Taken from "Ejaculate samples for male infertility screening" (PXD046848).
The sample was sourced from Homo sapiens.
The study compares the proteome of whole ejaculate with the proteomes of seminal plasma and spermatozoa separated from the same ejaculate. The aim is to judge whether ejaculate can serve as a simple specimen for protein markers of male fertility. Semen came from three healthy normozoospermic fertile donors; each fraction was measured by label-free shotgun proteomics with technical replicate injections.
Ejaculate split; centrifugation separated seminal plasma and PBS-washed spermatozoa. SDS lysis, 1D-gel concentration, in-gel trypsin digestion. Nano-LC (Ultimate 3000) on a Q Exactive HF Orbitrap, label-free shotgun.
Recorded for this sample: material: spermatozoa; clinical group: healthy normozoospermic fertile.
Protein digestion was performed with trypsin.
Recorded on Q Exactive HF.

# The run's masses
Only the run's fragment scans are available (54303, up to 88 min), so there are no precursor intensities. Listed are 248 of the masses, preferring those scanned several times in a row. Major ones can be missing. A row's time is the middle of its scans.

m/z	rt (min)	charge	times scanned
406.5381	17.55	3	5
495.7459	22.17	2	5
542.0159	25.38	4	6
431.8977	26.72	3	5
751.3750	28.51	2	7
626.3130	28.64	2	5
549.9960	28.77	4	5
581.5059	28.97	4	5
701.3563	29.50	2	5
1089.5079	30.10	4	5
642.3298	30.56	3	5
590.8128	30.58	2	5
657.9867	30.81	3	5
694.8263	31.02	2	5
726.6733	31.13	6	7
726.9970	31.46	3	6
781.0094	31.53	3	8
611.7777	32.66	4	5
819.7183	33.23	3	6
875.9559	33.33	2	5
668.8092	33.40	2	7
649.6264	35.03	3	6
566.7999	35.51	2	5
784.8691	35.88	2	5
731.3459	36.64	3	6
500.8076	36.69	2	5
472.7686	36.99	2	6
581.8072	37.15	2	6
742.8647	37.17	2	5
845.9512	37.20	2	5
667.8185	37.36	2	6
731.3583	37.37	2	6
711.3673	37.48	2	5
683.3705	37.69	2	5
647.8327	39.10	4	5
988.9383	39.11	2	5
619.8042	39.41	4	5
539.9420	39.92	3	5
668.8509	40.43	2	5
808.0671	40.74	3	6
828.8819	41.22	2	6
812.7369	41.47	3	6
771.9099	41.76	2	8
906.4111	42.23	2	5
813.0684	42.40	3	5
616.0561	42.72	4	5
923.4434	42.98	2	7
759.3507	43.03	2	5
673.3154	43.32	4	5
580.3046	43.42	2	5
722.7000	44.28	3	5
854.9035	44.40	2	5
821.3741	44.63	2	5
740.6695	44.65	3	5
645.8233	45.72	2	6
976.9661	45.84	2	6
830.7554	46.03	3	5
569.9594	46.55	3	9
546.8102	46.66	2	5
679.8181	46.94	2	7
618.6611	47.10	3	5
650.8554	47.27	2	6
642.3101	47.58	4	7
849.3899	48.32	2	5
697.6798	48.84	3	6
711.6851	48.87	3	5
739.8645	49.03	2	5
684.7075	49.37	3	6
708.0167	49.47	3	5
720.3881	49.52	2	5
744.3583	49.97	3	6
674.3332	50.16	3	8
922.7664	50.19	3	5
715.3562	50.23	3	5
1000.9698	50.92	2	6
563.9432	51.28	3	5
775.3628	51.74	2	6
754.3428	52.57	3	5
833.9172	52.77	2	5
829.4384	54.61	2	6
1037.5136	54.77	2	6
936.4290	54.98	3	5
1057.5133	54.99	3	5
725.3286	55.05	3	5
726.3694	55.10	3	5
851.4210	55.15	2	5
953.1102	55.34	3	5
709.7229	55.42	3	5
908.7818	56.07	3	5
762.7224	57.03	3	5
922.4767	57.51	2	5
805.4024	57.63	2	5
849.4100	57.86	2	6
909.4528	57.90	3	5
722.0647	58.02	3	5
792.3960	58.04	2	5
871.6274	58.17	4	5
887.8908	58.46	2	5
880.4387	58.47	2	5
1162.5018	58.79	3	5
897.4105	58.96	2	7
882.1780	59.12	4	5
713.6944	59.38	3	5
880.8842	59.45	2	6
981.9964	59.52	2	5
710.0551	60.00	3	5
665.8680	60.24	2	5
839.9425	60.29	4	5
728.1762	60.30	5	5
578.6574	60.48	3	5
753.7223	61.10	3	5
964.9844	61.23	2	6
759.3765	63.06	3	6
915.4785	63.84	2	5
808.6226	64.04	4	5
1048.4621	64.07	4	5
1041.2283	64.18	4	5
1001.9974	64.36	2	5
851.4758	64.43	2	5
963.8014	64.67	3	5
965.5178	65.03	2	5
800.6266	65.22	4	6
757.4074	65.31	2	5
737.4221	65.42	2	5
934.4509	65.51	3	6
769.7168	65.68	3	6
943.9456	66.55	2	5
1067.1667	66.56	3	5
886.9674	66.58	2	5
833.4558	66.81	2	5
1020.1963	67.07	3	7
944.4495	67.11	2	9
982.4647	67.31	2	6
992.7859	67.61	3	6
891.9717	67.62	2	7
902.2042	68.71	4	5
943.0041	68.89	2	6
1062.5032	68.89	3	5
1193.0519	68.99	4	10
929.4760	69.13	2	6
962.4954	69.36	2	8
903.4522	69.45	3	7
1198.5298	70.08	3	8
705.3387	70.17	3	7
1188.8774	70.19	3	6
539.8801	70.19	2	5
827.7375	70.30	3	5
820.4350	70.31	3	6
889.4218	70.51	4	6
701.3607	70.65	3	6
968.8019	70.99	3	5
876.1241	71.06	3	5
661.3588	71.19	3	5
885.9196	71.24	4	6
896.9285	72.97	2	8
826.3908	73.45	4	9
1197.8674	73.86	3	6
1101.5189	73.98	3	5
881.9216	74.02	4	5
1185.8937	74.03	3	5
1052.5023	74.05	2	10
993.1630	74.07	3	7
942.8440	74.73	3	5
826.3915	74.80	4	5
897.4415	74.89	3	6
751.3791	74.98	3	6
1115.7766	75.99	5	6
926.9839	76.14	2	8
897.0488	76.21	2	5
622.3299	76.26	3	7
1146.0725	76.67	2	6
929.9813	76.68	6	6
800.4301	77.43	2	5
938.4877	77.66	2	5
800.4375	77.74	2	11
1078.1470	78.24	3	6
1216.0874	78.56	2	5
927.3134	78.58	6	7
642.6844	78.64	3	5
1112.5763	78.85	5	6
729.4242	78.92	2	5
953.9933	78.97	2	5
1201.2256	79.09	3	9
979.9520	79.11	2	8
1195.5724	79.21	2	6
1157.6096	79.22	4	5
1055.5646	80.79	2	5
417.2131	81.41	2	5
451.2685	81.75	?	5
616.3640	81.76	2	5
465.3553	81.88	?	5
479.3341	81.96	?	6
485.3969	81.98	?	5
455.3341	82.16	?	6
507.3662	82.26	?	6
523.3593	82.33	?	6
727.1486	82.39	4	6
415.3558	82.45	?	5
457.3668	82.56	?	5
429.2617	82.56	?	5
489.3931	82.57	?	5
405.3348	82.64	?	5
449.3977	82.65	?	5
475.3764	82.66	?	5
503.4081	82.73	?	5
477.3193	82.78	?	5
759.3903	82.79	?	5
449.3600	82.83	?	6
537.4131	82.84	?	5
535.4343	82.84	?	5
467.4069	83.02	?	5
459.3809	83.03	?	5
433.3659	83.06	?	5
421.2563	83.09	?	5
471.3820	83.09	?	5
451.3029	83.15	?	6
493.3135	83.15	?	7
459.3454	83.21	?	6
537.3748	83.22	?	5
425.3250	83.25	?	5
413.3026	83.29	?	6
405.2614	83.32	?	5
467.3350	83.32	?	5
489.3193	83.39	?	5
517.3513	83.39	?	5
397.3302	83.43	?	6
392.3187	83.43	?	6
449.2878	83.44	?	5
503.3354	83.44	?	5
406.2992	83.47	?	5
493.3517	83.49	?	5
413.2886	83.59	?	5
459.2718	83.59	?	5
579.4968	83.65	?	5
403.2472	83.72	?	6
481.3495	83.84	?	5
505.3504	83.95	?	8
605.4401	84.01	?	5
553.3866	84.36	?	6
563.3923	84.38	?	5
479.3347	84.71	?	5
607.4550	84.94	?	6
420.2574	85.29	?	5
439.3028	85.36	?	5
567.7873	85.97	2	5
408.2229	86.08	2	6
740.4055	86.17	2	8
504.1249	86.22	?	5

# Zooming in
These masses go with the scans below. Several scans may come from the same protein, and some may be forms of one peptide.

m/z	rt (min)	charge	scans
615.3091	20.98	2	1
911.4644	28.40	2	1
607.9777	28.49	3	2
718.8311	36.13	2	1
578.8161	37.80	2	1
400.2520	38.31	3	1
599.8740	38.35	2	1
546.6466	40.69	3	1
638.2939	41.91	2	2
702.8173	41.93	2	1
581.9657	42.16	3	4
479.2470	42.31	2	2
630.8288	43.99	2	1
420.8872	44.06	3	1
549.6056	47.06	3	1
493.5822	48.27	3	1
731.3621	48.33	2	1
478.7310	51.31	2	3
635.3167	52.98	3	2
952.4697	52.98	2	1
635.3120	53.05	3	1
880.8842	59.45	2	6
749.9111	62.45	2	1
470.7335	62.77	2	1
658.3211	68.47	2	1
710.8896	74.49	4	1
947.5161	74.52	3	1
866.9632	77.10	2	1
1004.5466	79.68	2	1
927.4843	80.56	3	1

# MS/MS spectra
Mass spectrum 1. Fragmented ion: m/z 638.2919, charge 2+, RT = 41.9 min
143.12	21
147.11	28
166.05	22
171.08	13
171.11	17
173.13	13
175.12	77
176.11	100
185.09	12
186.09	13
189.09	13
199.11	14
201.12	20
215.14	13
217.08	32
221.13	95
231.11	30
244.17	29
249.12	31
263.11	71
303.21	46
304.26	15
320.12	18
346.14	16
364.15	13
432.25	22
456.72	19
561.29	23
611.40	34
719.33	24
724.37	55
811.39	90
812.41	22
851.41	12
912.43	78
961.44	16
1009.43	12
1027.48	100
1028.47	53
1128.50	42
Peak identities:
  1027.48 y8+
  221.13 a2+
  811.39 y6+
  912.43 y7+
  175.12 y1+
  724.37 y5+
  303.21 y2+
  1128.50 y9+
  217.08 internal TD
  249.12 b2+
  231.11 b2-H2O+
  561.29 y4+
  432.25 y3+
  456.72 y7++
  346.14 b3-H2O+
  189.09 internal TS
  364.15 b3+
  1009.43 y8-H2O+
Shortlist:
1) FTDTSYEEKR | very strong
Source protein: Glutathione S-transferase Mu 3 (GSTM3, P21266)

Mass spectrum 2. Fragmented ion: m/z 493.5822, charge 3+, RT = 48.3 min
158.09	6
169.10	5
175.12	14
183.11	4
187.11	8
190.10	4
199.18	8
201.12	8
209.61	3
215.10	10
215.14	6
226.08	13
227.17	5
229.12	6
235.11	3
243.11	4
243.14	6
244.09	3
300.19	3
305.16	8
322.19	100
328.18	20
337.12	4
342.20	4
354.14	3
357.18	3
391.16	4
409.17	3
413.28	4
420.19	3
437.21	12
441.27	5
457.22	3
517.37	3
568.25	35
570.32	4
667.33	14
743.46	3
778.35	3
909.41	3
Peak identities:
  322.19 y2+
  568.25 y4+
  328.18 b3+
  667.33 y5+
  175.12 y1+
  226.08 internal EN-H2O
  437.21 y3+
  215.10 b2+
  187.11 a2+
  305.16 y2-NH3+
  199.18 internal II-CO
  201.12 internal DI-CO
  229.12 internal DI
  158.09 y1-NH3+
  243.14 internal IE
  215.14 internal IE-CO
  441.27 b4+
  227.17 internal II
  243.11 internal NQ
  342.20 internal DII
  570.32 b5+
  300.19 a3+
  778.35 y6-NH3+
  909.41 y7+
  244.09 internal EN
  357.18 internal IEN
  420.19 y3-NH3+
Shortlist:
1) VDIIENQVMDFR | very strong
Source protein: Glutathione S-transferase Mu 3 (GSTM3, P21266)

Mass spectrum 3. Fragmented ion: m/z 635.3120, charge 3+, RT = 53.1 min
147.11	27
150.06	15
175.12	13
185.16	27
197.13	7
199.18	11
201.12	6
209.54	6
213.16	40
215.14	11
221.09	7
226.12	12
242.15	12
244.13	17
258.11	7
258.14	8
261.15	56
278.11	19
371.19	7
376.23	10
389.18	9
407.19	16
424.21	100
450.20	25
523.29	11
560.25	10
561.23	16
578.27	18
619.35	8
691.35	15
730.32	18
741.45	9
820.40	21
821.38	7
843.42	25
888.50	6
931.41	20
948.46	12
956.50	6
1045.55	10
Peak identities:
  147.11 y1+
  843.42 b7+
  450.20 y3+
  820.40 y6+
  931.41 y7-NH3+
  730.32 b6+
  578.27 y4+
  244.13 b2+
  561.23 y4-NH3+
  691.35 y5+
  226.12 b2-H2O+
  948.46 y7+
  560.25 y4-H2O+
  258.14 y2-H2O+
  956.50 b8+
Shortlist:
1) DKEVEELLQEIQC(pam)EK | moderate
Source protein: Outer dense fiber protein 2 (ODF2, Q5BJF6), if the peptide is right

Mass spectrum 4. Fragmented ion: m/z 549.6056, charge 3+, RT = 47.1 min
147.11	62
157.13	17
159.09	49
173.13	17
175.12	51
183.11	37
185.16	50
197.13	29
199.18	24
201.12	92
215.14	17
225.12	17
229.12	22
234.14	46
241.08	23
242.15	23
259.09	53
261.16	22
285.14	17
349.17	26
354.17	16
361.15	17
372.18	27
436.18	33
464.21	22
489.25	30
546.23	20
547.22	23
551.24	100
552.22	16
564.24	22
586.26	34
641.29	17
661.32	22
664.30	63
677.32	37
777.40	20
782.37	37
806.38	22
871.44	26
Peak identities:
  201.12 a2+
  147.11 y1+
  677.32 y5+
  436.18 y3+
  372.18 internal EEL
  547.22 y4-NH3+
  564.24 y4+
  806.38 y6+
  229.12 b2+
  546.23 y4-H2O+
  354.17 internal EEL-H2O
Shortlist:
1) EVEELLQEIQC(cam)EK | very strong
Source protein: Outer dense fiber protein 2 (ODF2, Q5BJF6)

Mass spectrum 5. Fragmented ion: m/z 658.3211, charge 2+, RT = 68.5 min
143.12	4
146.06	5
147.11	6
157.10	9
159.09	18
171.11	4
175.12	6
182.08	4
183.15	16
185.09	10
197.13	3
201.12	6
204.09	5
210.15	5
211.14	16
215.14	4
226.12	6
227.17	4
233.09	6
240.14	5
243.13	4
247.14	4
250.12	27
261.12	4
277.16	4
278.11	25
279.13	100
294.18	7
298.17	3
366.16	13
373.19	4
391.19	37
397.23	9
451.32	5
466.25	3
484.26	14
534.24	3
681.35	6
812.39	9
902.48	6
Peak identities:
  279.13 y2+
  391.19 b3+
  250.12 a2+
  278.11 b2+
  159.09 W immonium
  183.15 internal PI-CO
  211.14 internal PI
  366.16 y3+
  185.09 internal SP
  397.23 internal PIW
  157.10 internal SP-CO
  277.16 internal YL
  373.19 b3-H2O+
  261.12 y2-H2O+
  182.08 y1+
  534.24 y4-H2O+
Shortlist:
1) NYLYPIWSPY | very strong
Source protein: Ornithine decarboxylase antizyme 3 (OAZ3, Q9UMX2)

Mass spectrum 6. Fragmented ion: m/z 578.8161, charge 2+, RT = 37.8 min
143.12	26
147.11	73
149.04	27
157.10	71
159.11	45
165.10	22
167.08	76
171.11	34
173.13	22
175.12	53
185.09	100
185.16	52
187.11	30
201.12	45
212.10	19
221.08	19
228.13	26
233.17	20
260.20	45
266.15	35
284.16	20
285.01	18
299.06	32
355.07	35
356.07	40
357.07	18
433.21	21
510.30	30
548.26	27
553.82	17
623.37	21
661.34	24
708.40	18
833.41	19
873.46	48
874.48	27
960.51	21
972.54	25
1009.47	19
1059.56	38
Peak identities:
  185.09 b2+
  167.08 b2-H2O+
  147.11 y1+
  157.10 a2+
  873.46 y7+
  260.20 y2+
  201.12 internal SL
  159.11 internal SV-CO
  1059.56 y9+
  266.15 b3-H2O+
  510.30 y4+
  187.11 internal SV
  972.54 y8+
  173.13 internal SL-CO
  623.37 y5+
  284.16 b3+
Shortlist:
1) PSVYSLSYIK | very strong
Source protein: Ornithine decarboxylase antizyme 3 (OAZ3, Q9UMX2)

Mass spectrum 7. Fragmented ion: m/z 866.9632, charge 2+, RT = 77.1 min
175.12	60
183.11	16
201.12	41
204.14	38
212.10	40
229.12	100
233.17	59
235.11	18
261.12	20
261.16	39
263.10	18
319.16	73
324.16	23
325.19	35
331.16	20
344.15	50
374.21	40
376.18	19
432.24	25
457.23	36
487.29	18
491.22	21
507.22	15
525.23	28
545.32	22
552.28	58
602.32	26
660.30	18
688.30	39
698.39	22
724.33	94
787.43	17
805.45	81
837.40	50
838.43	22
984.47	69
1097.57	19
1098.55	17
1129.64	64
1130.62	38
Peak identities:
  229.12 b2+
  805.45 y7+
  319.16 y3+
  1129.64 y10+
  201.12 a2+
  204.14 y2+
  457.23 b4+
  325.19 internal PNL
  602.32 internal PYLLD
  432.24 y4+
  545.32 y5+
  698.39 internal PNLPYL
  491.22 internal DLDF
  376.18 internal LDF
  487.29 internal LPYL
  787.43 y7-H2O+
Shortlist:
1) LDLDFPNLPYLLDGK | very strong
Source protein: Glutathione S-transferase Mu 3 (GSTM3, P21266)

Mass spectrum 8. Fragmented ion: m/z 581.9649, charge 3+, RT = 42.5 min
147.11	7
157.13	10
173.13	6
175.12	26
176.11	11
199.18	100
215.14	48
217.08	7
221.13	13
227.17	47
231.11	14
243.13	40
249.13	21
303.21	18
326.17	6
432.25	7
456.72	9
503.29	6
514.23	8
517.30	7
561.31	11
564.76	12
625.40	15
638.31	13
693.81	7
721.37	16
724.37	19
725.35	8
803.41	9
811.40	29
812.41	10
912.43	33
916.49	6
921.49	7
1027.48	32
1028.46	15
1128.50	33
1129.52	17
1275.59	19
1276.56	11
Against scan 1, this peptide measures about 468.30 Da heavier. Shared peaks include that scan's y2+, y3+, y5+, y6+, y7+, y7++, y8+ and y9+.
Peak identities:
  199.18 a2+
  215.14 internal LE-CO
  227.17 b2+
  243.13 internal LE
  1128.50 y9+
  912.43 y7+
  1027.48 y8+
  811.40 y6+
  175.12 y1+
  1275.59 y10+
  724.37 y5+
  303.21 y2+
  638.31 y10++
  564.76 y9++
  561.31 y4+
  456.72 y7++
  514.23 y8++
  432.25 y3+
  217.08 internal TD
  693.81 y11-H2O++
Shortlist:
1) LLLEFTDTSYEEKR | very strong
Source protein: Glutathione S-transferase Mu 3 (GSTM3, P21266)

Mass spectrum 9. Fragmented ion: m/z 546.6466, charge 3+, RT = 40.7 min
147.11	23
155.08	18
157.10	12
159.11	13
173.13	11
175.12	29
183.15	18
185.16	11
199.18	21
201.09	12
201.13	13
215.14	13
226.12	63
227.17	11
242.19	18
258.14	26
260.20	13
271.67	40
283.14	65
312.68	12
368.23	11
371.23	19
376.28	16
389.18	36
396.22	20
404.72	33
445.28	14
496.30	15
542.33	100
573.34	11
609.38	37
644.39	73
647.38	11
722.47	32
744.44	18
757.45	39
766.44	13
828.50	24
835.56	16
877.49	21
Peak identities:
  542.33 y5+
  283.14 internal PGQ
  271.67 y5++
  389.18 internal PQY
  147.11 y1+
  877.49 y8-H2O+
  396.22 internal LPGQ
  371.23 y3-NH3+
  242.19 b2+
  445.28 y4+
  260.20 y2+
  766.44 y7+
Shortlist:
1) LKPQYLEE(-h2o)LPGQLK | very weak
2) LKPQYLE(-h2o)ELPGQLK | very weak
Source protein: Glutathione S-transferase Mu 3 (GSTM3, P21266), if the peptide is right

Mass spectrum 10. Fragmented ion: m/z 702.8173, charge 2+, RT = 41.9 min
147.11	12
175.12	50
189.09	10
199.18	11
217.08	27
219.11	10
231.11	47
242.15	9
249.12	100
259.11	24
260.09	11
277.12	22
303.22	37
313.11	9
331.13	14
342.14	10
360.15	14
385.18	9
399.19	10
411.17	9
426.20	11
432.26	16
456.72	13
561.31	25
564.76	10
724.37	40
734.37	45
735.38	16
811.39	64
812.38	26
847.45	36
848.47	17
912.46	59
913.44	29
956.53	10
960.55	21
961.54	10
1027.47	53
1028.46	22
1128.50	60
Against scan 1, this peptide measures about 129.05 Da heavier. Shared peaks include that scan's y1+, y2+, y3+, y5+, y6+, y7++, y8+ and y9+.
Peak identities:
  249.12 a2+
  811.39 y6+
  1128.50 y9+
  912.46 y7+
  1027.47 y8+
  175.12 y1+
  724.37 y5+
  303.22 y2+
  217.08 internal TD
  561.31 y4+
  259.11 b2-H2O+
  277.12 b2+
  432.26 y3+
  360.15 b3-H2O+
  456.72 y7++
  189.09 internal TS
  564.76 y9++
Shortlist:
1) EFTDTSYEEKR | very strong
Source protein: Glutathione S-transferase Mu 3 (GSTM3, P21266)

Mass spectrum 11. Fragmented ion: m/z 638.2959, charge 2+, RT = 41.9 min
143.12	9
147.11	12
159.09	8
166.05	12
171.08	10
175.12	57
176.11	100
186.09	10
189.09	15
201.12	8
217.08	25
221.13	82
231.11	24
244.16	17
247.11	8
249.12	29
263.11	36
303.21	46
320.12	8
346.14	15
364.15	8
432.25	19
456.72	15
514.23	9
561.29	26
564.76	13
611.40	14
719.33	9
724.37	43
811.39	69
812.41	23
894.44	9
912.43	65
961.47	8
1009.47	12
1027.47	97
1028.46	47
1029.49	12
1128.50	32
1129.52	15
Same precursor as scan 1 and at about the same time. Recurring here: that scan's y3+, y4+, y5+, y6+, y7+, y7++, y8+ and y9+.
Peak identities:
  1027.47 y8+
  221.13 a2+
  811.39 y6+
  912.43 y7+
  175.12 y1+
  303.21 y2+
  724.37 y5+
  1128.50 y9+
  249.12 b2+
  561.29 y4+
  217.08 internal TD
  231.11 b2-H2O+
  432.25 y3+
  189.09 internal TS
  456.72 y7++
  346.14 b3-H2O+
  564.76 y9++
  1009.47 y8-H2O+
  514.23 y8++
  894.44 y7-H2O+
  364.15 b3+
Shortlist:
1) FTDTSYEEKR | very strong
Source protein: Glutathione S-transferase Mu 3 (GSTM3, P21266)

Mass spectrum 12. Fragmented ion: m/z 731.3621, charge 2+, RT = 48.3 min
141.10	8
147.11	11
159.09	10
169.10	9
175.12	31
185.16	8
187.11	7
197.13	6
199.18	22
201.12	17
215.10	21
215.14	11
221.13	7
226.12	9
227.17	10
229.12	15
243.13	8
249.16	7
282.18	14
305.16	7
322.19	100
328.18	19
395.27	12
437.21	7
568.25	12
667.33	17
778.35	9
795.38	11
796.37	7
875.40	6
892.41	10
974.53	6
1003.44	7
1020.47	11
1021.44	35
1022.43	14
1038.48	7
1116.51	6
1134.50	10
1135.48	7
Compared with scan 2, the neutral mass is about 17.02 Da lighter. Recurring here: scan 2's b2+, b3+, y1+, y2+, y3+ and y4+. Shifted by that mass: scan 2's y7+ to 892.41.
Peak identities:
  322.19 y2+
  1021.44 y8+
  175.12 y1+
  199.18 internal II-CO
  215.10 b2+
  328.18 b3+
  667.33 b6+
  201.12 internal DI-CO
  229.12 internal DI
  568.25 y4+
  795.38 b7+
  215.14 internal IE-CO
  892.41 y7+
  227.17 internal II
  778.35 b7-NH3+
  243.13 internal IE
  1003.44 y8-H2O+
  187.11 a2+
  305.16 y2-NH3+
  437.21 y3+
  1116.51 y9-H2O+
Shortlist:
1) VDIIEN(-nh3)QVMDFR | weak
2) VDIIENQ(-nh3)VMDFR | very weak
Source protein: Glutathione S-transferase Mu 3 (GSTM3, P21266), if the peptide is right

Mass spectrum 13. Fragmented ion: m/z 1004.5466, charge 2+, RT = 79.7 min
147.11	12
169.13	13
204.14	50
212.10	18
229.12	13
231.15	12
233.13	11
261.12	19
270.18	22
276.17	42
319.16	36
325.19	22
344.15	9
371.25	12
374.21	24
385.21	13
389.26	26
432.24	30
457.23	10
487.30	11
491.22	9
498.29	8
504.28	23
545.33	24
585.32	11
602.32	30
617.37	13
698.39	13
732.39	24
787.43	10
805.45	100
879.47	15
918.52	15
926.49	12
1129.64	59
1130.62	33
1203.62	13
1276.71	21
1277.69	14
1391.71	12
Compared with scan 7, this peptide measures about 275.17 Da heavier. Recurring here: scan 7's y2+, y3+, y4+, y5+, y7+ and y10+. Shifted by that mass: that scan's b2+ to 504.28 (b4+ here), b4+ to 732.39 (b6+ here).
Peak identities:
  805.45 y7+
  1129.64 y10+
  204.14 y2+
  276.17 b2+
  319.16 y3+
  432.24 y4+
  602.32 b10++
  389.26 b3+
  545.33 y5+
  732.39 b6+
  504.28 b4+
  325.19 internal PNL
  1276.71 y11+
  261.12 internal PY
  212.10 internal PN
  918.52 y8+
  879.47 b7+
  698.39 internal PNLPYL
  617.37 b5+
  229.12 internal LD
  1203.62 b10+
  371.25 b3-H2O+
  1391.71 y12+
  147.11 y1+
  233.13 internal PY-CO
  787.43 y7-H2O+
  457.23 internal LDLD
  491.22 internal DLDF
Shortlist:
1) FKLDLDFPNLPYLLDGK | very strong
Source protein: Glutathione S-transferase Mu 3 (GSTM3, P21266)

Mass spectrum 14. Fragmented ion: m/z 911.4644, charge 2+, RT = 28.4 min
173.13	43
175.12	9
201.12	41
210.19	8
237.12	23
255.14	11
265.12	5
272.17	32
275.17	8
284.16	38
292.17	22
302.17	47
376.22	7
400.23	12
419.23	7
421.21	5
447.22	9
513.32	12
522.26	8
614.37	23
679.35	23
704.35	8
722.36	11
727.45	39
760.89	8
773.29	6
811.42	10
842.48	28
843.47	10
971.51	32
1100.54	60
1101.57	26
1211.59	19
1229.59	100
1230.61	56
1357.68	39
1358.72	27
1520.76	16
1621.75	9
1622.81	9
Peak identities:
  1229.59 y10+
  1100.54 y9+
  302.17 b3+
  173.13 a2+
  201.12 b2+
  727.45 y6+
  1357.68 y11+
  284.16 b3-H2O+
  272.17 y2+
  971.51 y8+
  842.48 y7+
  679.35 y11++
  614.37 y5+
  237.12 internal TY-CO
  292.17 internal YK
  1211.59 y10-H2O+
  1520.76 y12+
  400.23 y3+
  513.32 y4+
  722.36 b6+
  255.14 y2-NH3+
  811.42 y13++
  447.22 b4-H2O+
  175.12 y1+
  760.89 y12++
  704.35 b6-H2O+
  421.21 internal YKE
  265.12 internal TY
Shortlist:
1) SITYKEEEDLTLQPR | very strong
Source protein: Ornithine decarboxylase antizyme 3 (OAZ3, Q9UMX2)

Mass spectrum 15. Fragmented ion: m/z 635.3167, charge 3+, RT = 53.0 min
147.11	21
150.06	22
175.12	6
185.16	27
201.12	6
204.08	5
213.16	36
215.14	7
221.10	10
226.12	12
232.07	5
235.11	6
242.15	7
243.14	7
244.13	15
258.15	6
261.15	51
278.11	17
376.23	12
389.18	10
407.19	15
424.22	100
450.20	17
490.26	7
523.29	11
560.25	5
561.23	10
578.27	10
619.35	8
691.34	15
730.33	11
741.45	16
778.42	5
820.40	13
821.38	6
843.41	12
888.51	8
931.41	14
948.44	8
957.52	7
Peak identities:
  147.11 y1+
  450.20 y3+
  244.13 b2+
  691.34 y5+
  931.41 y7-NH3+
  820.40 y6+
  226.12 b2-H2O+
  843.41 b7+
  730.33 b6+
  578.27 y4+
  561.23 y4-NH3+
  948.44 y7+
  560.25 y4-H2O+
Shortlist:
1) DKEVEELLQEIQC(cam)E(me)K | strong
Source protein: Outer dense fiber protein 2 (ODF2, Q5BJF6)

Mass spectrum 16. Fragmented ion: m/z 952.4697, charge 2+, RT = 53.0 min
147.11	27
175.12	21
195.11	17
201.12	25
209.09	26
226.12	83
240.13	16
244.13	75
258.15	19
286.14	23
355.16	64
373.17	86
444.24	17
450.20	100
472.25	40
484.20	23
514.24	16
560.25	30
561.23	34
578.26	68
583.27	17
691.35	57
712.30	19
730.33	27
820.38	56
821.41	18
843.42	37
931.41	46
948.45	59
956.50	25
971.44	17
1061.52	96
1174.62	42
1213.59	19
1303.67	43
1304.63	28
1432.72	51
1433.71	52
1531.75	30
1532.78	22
Same neutral mass as scan 15, at another charge and at about the same time. A modification may sit on another residue here, which would move the fragments between the two sites. Shared peaks include scan 15's b2+, b6+, b7+, y1+, y3+, y4+, y5+ and y7+.
Peak identities:
  450.20 y3+
  1061.52 y8+
  373.17 b3+
  226.12 b2-H2O+
  244.13 b2+
  578.26 y4+
  355.16 b3-H2O+
  948.45 y7+
  691.35 y5+
  820.38 y6+
  1432.72 y11+
  931.41 y7-NH3+
  1303.67 y10+
  1174.62 y9+
  472.25 b4+
  843.42 b7+
  561.23 y4-NH3+
  1531.75 y12+
  560.25 y4-H2O+
  147.11 y1+
  730.33 b6+
  956.50 b8+
  258.15 y2-H2O+
  1213.59 b10+
  583.27 b5-H2O+
  444.24 a4+
Shortlist:
1) DKEVEELLQEIQC(pam)EK | moderate
Source protein: Outer dense fiber protein 2 (ODF2, Q5BJF6), if the peptide is right

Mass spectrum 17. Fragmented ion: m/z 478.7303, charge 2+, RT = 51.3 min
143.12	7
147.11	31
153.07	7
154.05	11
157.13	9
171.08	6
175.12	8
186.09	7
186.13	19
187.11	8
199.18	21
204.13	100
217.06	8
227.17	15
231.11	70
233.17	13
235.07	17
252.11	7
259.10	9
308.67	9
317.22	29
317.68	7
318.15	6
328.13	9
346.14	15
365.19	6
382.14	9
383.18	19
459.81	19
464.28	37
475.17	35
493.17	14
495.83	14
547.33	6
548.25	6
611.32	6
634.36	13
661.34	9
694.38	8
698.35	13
Peak identities:
  204.13 y2+
  231.11 a2+
  464.28 y4+
  475.17 b4-H2O+
  147.11 y1+
  317.22 y3+
  235.07 internal SM(ox)
  346.14 b3+
  493.17 b4+
  698.35 y6+
  382.14 internal FSM(ox)
  259.10 b2+
  328.13 b3-H2O+
  187.11 y2-NH3+
  217.06 internal SM(ox)-H2O
  318.15 a3+
  611.32 y5+
Shortlist:
1) (pyro)-QFSM(ox)FLGK | very strong
Source protein: Glutathione S-transferase Mu 3 (GSTM3, P21266)

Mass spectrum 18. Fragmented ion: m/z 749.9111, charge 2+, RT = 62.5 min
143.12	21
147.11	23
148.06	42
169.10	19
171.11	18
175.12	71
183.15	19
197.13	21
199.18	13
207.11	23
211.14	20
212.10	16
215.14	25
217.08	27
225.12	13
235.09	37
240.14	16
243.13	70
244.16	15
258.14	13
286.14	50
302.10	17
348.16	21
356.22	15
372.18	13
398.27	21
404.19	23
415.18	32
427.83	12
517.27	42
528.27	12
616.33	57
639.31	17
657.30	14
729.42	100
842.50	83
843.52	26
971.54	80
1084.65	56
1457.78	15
Peak identities:
  729.42 y6+
  842.50 y7+
  971.54 y8+
  175.12 y1+
  243.13 internal LE
  616.33 y5+
  1084.65 y9+
  286.14 b3+
  517.27 y4+
  415.18 b4+
  215.14 internal LE-CO
  404.19 y3+
  639.31 b6-H2O+
  356.22 y6-H2O++
  657.30 b6+
  225.12 internal LE-H2O
  258.14 a3+
  528.27 b5+
Shortlist:
1) GDLELEIIVLNDR | very strong
Source protein: Outer dense fiber protein 2 (ODF2, Q5BJF6)

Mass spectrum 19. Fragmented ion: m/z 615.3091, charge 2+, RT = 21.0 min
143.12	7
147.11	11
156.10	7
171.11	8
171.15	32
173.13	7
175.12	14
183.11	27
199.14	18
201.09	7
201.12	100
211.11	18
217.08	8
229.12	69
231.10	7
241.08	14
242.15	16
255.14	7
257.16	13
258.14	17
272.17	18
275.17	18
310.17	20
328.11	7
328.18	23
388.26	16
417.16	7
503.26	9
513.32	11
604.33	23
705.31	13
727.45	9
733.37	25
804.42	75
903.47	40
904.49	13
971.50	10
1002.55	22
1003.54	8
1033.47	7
Relative to scan 14, the neutral mass is about 592.31 Da lighter. Shared peaks include that scan's y1+, y2+, y4+, y6+ and y8+.
Peak identities:
  272.17 y2+
  175.12 y1+
  241.08 b2-H2O+
  513.32 y4+
  971.50 y8+
  727.45 y6+
  231.10 a2+
  255.14 y2-NH3+
Shortlist:
1) EEEDLTLQPR | strong
Source protein: Ornithine decarboxylase antizyme 3 (OAZ3, Q9UMX2)
Likely interfering peptide: EVVVAESELQK, charge 2, m/z 615.83; its peaks: y1+ 147.11, b2+ 229.12, y2+ 275.17, b3+ 328.18, y3+ 388.26, y5+ 604.33, y6+ 733.37, y8+ 903.47, y9+ 1002.55

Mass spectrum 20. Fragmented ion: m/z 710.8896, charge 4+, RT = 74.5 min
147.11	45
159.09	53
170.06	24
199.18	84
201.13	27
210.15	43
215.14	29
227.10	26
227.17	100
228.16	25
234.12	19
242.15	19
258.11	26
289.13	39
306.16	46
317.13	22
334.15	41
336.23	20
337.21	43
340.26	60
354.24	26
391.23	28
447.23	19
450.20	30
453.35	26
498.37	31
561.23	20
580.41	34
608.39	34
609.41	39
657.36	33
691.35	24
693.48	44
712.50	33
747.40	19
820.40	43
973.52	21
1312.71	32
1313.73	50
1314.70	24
Peak identities:
  227.17 b2+
  199.18 a2+
  340.26 b3+
  147.11 y1+
  820.40 y6+
  450.20 y3+
  453.35 b4+
  691.35 y5+
  561.23 y4-NH3+
Shortlist:
1) LLLLLQDKDKEVEELLQEIQC(cam)E(me)K | weak
Source protein: Outer dense fiber protein 2 (ODF2, Q5BJF6), if the peptide is right

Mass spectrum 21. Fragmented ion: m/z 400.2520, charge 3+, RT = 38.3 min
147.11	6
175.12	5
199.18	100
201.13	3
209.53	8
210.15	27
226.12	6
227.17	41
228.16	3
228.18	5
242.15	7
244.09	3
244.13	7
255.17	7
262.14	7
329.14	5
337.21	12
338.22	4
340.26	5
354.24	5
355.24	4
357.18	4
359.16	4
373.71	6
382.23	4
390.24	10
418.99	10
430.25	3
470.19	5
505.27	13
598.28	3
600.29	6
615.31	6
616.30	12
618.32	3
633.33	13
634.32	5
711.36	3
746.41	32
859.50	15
Peak identities:
  199.18 a2+
  227.17 b2+
  746.41 y6+
  859.50 y7+
  633.33 y5+
  505.27 y4+
  616.30 y5-NH3+
  390.24 y3+
  242.15 internal LQ
  244.13 y2-H2O+
  262.14 y2+
  147.11 y1+
  373.71 y6++
  615.31 y5-H2O+
  340.26 b3+
  357.18 internal LQD
  359.16 internal DKD
  355.24 internal LLQ
  430.25 y7++
Shortlist:
1) LLLLLQDKDK | very strong
Source protein: Outer dense fiber protein 2 (ODF2, Q5BJF6)

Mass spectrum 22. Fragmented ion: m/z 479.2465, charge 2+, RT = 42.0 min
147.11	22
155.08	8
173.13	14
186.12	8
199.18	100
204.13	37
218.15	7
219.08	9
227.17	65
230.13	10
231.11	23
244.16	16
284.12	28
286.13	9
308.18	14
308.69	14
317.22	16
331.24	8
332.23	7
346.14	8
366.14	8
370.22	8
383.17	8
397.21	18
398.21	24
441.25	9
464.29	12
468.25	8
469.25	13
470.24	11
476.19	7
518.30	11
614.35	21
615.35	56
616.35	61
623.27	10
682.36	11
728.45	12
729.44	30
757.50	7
Relative to scan 17, the neutral mass is about 1.03 Da heavier. Recurring here: scan 17's y1+, y2+, y3+ and y4+.
Peak identities:
  204.13 y2+
  147.11 y1+
  317.22 y3+
  464.29 y4+
  470.24 precursor-H2O++
  682.36 y6+
  623.27 b5-H2O+
  346.14 b3-NH3+
  186.12 y2-H2O+
  476.19 b4-H2O+
Shortlist:
1) QFSMFLGK | very strong
Source protein: Glutathione S-transferase Mu 3 (GSTM3, P21266)

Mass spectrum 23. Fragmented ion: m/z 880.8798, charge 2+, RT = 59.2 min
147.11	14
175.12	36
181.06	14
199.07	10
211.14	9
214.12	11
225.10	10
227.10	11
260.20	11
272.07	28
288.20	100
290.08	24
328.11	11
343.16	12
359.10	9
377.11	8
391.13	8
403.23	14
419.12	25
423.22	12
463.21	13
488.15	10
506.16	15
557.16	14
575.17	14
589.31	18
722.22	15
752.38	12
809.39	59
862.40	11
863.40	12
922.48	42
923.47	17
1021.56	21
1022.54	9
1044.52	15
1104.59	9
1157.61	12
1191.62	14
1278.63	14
Peak identities:
  288.20 y2+
  809.39 y6+
  922.48 y7+
  175.12 y1+
  272.07 b2-H2O+
  419.12 b3+
  290.08 b2+
  1021.56 y8+
  589.31 y4+
  506.16 b4+
  722.22 b6-H2O+
  1191.62 y10-CH4SO+
  403.23 y3+
  575.17 b5-H2O+
  752.38 y5+
  488.15 b4-H2O+
  1104.59 y9-CH4SO+
  391.13 a3+
  377.11 internal C(cam)ES
Shortlist:
1) (ac)-SC(cam)ESSM(ox)VLGYWDIR | strong
Source protein: Glutathione S-transferase Mu 3 (GSTM3, P21266)

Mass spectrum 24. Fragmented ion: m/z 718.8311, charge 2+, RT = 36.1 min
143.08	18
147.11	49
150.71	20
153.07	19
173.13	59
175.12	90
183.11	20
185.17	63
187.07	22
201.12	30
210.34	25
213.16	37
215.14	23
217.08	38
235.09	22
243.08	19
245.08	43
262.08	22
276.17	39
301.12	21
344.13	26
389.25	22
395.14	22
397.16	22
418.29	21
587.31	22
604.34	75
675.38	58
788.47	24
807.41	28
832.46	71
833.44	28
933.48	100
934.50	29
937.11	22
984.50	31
Peak identities:
  175.12 y1+
  604.34 y5+
  832.46 y7+
  276.17 y2+
  344.13 b3+
  587.31 y5-NH3+
  389.25 y3+
  243.08 b2+
Shortlist:
1) (pyro)-QMTC(cam)TDINTLTR | very strong
Source protein: Outer dense fiber protein 2 (ODF2, Q5BJF6)

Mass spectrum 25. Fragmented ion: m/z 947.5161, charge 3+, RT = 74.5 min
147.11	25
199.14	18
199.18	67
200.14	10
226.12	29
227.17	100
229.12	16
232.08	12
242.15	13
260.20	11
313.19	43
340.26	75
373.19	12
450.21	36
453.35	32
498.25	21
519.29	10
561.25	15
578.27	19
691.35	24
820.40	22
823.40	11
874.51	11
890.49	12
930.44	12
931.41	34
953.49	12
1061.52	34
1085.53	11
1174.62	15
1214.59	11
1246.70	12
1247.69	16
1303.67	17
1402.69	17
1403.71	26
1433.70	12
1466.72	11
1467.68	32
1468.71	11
Relative to scan 15, the neutral mass is about 936.60 Da heavier. Recurring here: scan 15's y1+, y3+, y4+, y5+ and y6+.
Peak identities:
  227.17 b2+
  340.26 b3+
  199.18 a2+
  450.21 y3+
  931.41 y7-NH3+
  1061.52 y8+
  453.35 b4+
  147.11 y1+
  691.35 y5+
  820.40 y6+
  578.27 y4+
  1303.67 y10+
  1174.62 y9+
  561.25 y4-NH3+
  242.15 internal LQ
  930.44 y7-H2O+
Shortlist:
1) LLLLLQDKDKEVEELLQEIQC(cam)E(me)K | strong
Source protein: Outer dense fiber protein 2 (ODF2, Q5BJF6)

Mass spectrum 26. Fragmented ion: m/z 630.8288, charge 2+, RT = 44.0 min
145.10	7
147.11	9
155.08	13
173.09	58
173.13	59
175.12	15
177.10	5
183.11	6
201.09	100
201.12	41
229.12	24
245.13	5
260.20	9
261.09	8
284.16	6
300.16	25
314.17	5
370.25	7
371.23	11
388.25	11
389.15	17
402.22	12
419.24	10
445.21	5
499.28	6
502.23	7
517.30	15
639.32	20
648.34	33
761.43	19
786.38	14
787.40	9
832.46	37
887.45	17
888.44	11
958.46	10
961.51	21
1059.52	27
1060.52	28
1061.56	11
Peak identities:
  201.09 b2+
  173.09 a2+
  201.12 internal EV-CO
  832.46 y7+
  648.34 y5+
  300.16 b3+
  229.12 internal EV
  961.51 y8+
  761.43 y6+
  389.15 internal MEQ
  517.30 y4+
  388.25 y3+
  371.23 y3-NH3+
  147.11 y1+
  260.20 y2+
  261.09 internal ME
  502.23 internal IMEQ
  499.28 y4-H2O+
  445.21 internal EAIM
  314.17 internal EAI
  245.13 internal IM
Shortlist:
1) AEVEAIMEQLK | very strong
Source protein: Outer dense fiber protein 2 (ODF2, Q5BJF6)

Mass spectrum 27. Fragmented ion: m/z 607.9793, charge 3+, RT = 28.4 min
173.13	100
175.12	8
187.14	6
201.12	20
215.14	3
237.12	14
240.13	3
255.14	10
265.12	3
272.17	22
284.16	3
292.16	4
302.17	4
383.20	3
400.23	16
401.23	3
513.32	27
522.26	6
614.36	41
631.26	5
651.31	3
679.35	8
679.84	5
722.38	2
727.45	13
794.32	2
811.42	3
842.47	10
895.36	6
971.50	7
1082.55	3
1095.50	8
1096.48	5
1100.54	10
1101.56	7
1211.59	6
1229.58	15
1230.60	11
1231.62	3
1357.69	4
The same neutral mass as scan 14, in a different charge state and at about the same time. Shared peaks include that scan's y6+, y7+, y8+, y9+, y10+, y11+, y11++ and y13++.
Peak identities:
  173.13 a2+
  614.36 y5+
  513.32 y4+
  272.17 y2+
  201.12 b2+
  400.23 y3+
  1229.58 y10+
  237.12 internal TY-CO
  727.45 y6+
  255.14 y2-NH3+
  1100.54 y9+
  842.47 y7+
  679.35 y11++
  175.12 y1+
  1095.50 b9+
  971.50 y8+
  187.14 internal IT-CO
  1211.59 y10-H2O+
  522.26 internal TYKE
  292.16 internal YK
  302.17 b3+
  1357.69 y11+
  215.14 internal IT
  1082.55 y9-H2O+
  383.20 y3-NH3+
  811.42 y13++
  284.16 b3-H2O+
  265.12 internal TY
  722.38 b6+
Shortlist:
1) SITYKEEEDLTLQPR | very strong
Source protein: Ornithine decarboxylase antizyme 3 (OAZ3, Q9UMX2)

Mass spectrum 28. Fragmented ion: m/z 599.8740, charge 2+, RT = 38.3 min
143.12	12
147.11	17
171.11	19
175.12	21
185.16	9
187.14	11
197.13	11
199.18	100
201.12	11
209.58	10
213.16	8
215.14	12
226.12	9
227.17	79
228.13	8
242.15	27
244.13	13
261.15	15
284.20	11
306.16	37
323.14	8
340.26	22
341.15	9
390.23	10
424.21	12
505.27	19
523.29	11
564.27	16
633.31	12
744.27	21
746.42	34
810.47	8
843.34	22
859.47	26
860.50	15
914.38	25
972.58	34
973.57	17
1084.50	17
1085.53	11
The same neutral mass as scan 21, at another charge and at about the same time. Recurring here: that scan's b2+, b3+, y1+, y3+, y4+ and y6+.
Peak identities:
  199.18 a2+
  227.17 b2+
  746.42 y6+
  972.58 y8+
  242.15 internal LQ
  859.47 y7+
  340.26 b3+
  505.27 y4+
  147.11 y1+
  244.13 y2-H2O+
  633.31 y5+
  390.23 y3+
Shortlist:
1) LLLLLQDKDK | very strong
Source protein: Outer dense fiber protein 2 (ODF2, Q5BJF6)

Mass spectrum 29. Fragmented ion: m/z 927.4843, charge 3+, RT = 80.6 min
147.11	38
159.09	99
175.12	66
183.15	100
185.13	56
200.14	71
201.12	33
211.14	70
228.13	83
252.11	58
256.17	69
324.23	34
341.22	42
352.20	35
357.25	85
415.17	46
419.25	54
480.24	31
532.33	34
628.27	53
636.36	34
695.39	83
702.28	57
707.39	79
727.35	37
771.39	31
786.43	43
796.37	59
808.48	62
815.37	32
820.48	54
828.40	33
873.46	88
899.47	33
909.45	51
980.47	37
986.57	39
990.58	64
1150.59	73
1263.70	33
Peak identities:
  228.13 b2+
  707.39 y6+
  1150.59 y10+
  200.14 a2+
  256.17 internal AAL
  175.12 y1+
  990.58 y9+
  820.48 y7+
  341.22 b3+
  636.36 y5+
  828.40 b8+
  1263.70 y11+
Shortlist:
1) NLLEN(deam)GSVYVGLNAALC(cam)GLIANSLFR picked at isotope +1 | moderate
2) NLLENGSVYVGLN(deam)AALC(cam)GLIANSLFR picked at isotope +1 | very weak
Source protein: Transmembrane protein 126A (TMEM126A, Q9H061)

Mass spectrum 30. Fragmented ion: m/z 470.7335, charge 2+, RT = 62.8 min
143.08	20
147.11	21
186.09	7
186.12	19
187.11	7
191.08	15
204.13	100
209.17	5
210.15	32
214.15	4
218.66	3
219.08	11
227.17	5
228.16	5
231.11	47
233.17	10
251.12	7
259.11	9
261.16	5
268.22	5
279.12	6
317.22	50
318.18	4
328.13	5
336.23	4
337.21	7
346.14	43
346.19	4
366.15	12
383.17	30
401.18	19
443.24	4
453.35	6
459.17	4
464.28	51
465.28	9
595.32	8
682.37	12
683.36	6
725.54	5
Compared with scan 17, this peptide measures about 15.99 Da lighter. Shared peaks include that scan's b2+, b3+, y1+, y2+, y3+ and y4+. Moved by the same mass: scan 17's y5+ to 595.32, y6+ to 682.37.
Peak identities:
  204.13 y2+
  464.28 y4+
  317.22 y3+
  231.11 a2+
  346.14 b3+
  147.11 y1+
  186.12 y2-H2O+
  191.08 internal SM-CO
  682.37 y6+
  366.15 internal FSM
  219.08 internal SM
  259.11 b2+
  595.32 y5+
  187.11 y2-NH3+
  251.12 internal MF-CO
  279.12 internal MF
  328.13 b3-H2O+
  261.16 internal FL
  459.17 b4-H2O+
Shortlist:
1) (pyro)-QFSMFLGK | very strong
Source protein: Glutathione S-transferase Mu 3 (GSTM3, P21266)

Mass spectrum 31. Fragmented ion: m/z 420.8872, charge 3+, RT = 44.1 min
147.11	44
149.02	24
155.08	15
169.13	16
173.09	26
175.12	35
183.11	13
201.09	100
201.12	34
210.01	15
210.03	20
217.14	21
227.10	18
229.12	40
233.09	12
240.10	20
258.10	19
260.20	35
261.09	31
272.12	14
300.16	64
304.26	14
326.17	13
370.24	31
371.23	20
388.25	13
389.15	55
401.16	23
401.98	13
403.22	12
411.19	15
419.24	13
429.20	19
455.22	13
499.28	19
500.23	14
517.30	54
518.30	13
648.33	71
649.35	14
The same neutral mass as scan 26, at another charge and at about the same time. Recurring here: scan 26's b2+, b3+, y1+, y2+, y3+, y4+ and y5+.
Peak identities:
  201.09 b2+
  648.33 y5+
  300.16 b3+
  389.15 internal MEQ
  517.30 y4+
  147.11 y1+
  229.12 internal EV
  260.20 y2+
  201.12 internal EV-CO
  370.24 y3-H2O+
  261.09 internal ME
  173.09 a2+
  371.23 y3-NH3+
  429.20 b4+
  499.28 y4-H2O+
  411.19 b4-H2O+
  500.23 b5+
  388.25 y3+
  233.09 internal ME-CO
Shortlist:
1) AEVEAIMEQLK | very strong
Source protein: Outer dense fiber protein 2 (ODF2, Q5BJF6)

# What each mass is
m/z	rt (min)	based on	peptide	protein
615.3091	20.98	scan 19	EEEDLTLQPR	OAZ3
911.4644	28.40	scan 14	SITYKEEEDLTLQPR	OAZ3
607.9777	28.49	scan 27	SITYKEEEDLTLQPR	OAZ3
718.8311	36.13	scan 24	(pyro)-QMTC(cam)TDINTLTR	ODF2
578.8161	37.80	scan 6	PSVYSLSYIK	OAZ3
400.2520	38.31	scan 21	LLLLLQDKDK	ODF2
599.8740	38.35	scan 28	LLLLLQDKDK	ODF2
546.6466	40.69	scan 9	LKPQYLEE(-h2o)LPGQLK (only a guess)	GSTM3, if the peptide is right
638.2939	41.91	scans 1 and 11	FTDTSYEEKR	GSTM3
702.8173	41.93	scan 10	EFTDTSYEEKR	GSTM3
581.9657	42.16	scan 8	LLLEFTDTSYEEKR	GSTM3
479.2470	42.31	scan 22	QFSMFLGK	GSTM3
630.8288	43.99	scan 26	AEVEAIMEQLK	ODF2
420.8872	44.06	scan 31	AEVEAIMEQLK	ODF2
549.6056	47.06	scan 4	EVEELLQEIQC(cam)EK	ODF2
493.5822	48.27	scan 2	VDIIENQVMDFR	GSTM3
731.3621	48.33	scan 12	VDIIEN(-nh3)QVMDFR (uncertain)	GSTM3, if the peptide is right
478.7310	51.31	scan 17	(pyro)-QFSM(ox)FLGK	GSTM3
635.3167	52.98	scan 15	DKEVEELLQEIQC(cam)E(me)K	ODF2
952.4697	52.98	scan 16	DKEVEELLQEIQC(pam)EK (uncertain)	ODF2, if the peptide is right
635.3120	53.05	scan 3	DKEVEELLQEIQC(pam)EK (uncertain)	ODF2, if the peptide is right
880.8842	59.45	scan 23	(ac)-SC(cam)ESSM(ox)VLGYWDIR	GSTM3
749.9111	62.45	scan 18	GDLELEIIVLNDR	ODF2
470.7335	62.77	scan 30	(pyro)-QFSMFLGK	GSTM3
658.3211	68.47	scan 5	NYLYPIWSPY	OAZ3
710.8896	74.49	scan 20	LLLLLQDKDKEVEELLQEIQC(cam)E(me)K (only a guess)	ODF2, if the peptide is right
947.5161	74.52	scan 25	LLLLLQDKDKEVEELLQEIQC(cam)E(me)K	ODF2
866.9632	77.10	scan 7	LDLDFPNLPYLLDGK	GSTM3
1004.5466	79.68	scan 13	FKLDLDFPNLPYLLDGK	GSTM3
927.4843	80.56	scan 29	NLLEN(deam)GSVYVGLNAALC(cam)GLIANSLFR picked at isotope +1 (uncertain)	TMEM126A

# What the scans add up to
- Scans 1, 2, 7, 8, 10, 11, 13, 17, 22, 23 and 30: 8 peptides of Glutathione S-transferase Mu 3 (GSTM3, P21266). These scans cover residues 2-15, 23-36, 55-71, 101-112 and 141-148 of its 225 residues. Scans 9 and 12 may belong here too.
- Scans 4, 15, 18, 21, 24, 25, 26, 28 and 31: 7 peptides of Outer dense fiber protein 2 (ODF2, Q5BJF6). These scans cover residues 240-251, 307-329, 379-389 and 456-468 of its 829 residues. Scans 3, 16 and 20 may belong here too.
- Scans 5, 6, 14, 19 and 27: 4 peptides of Ornithine decarboxylase antizyme 3 (OAZ3, Q9UMX2). These scans cover residues 8-17, 23-32 and 56-70 of its 235 residues.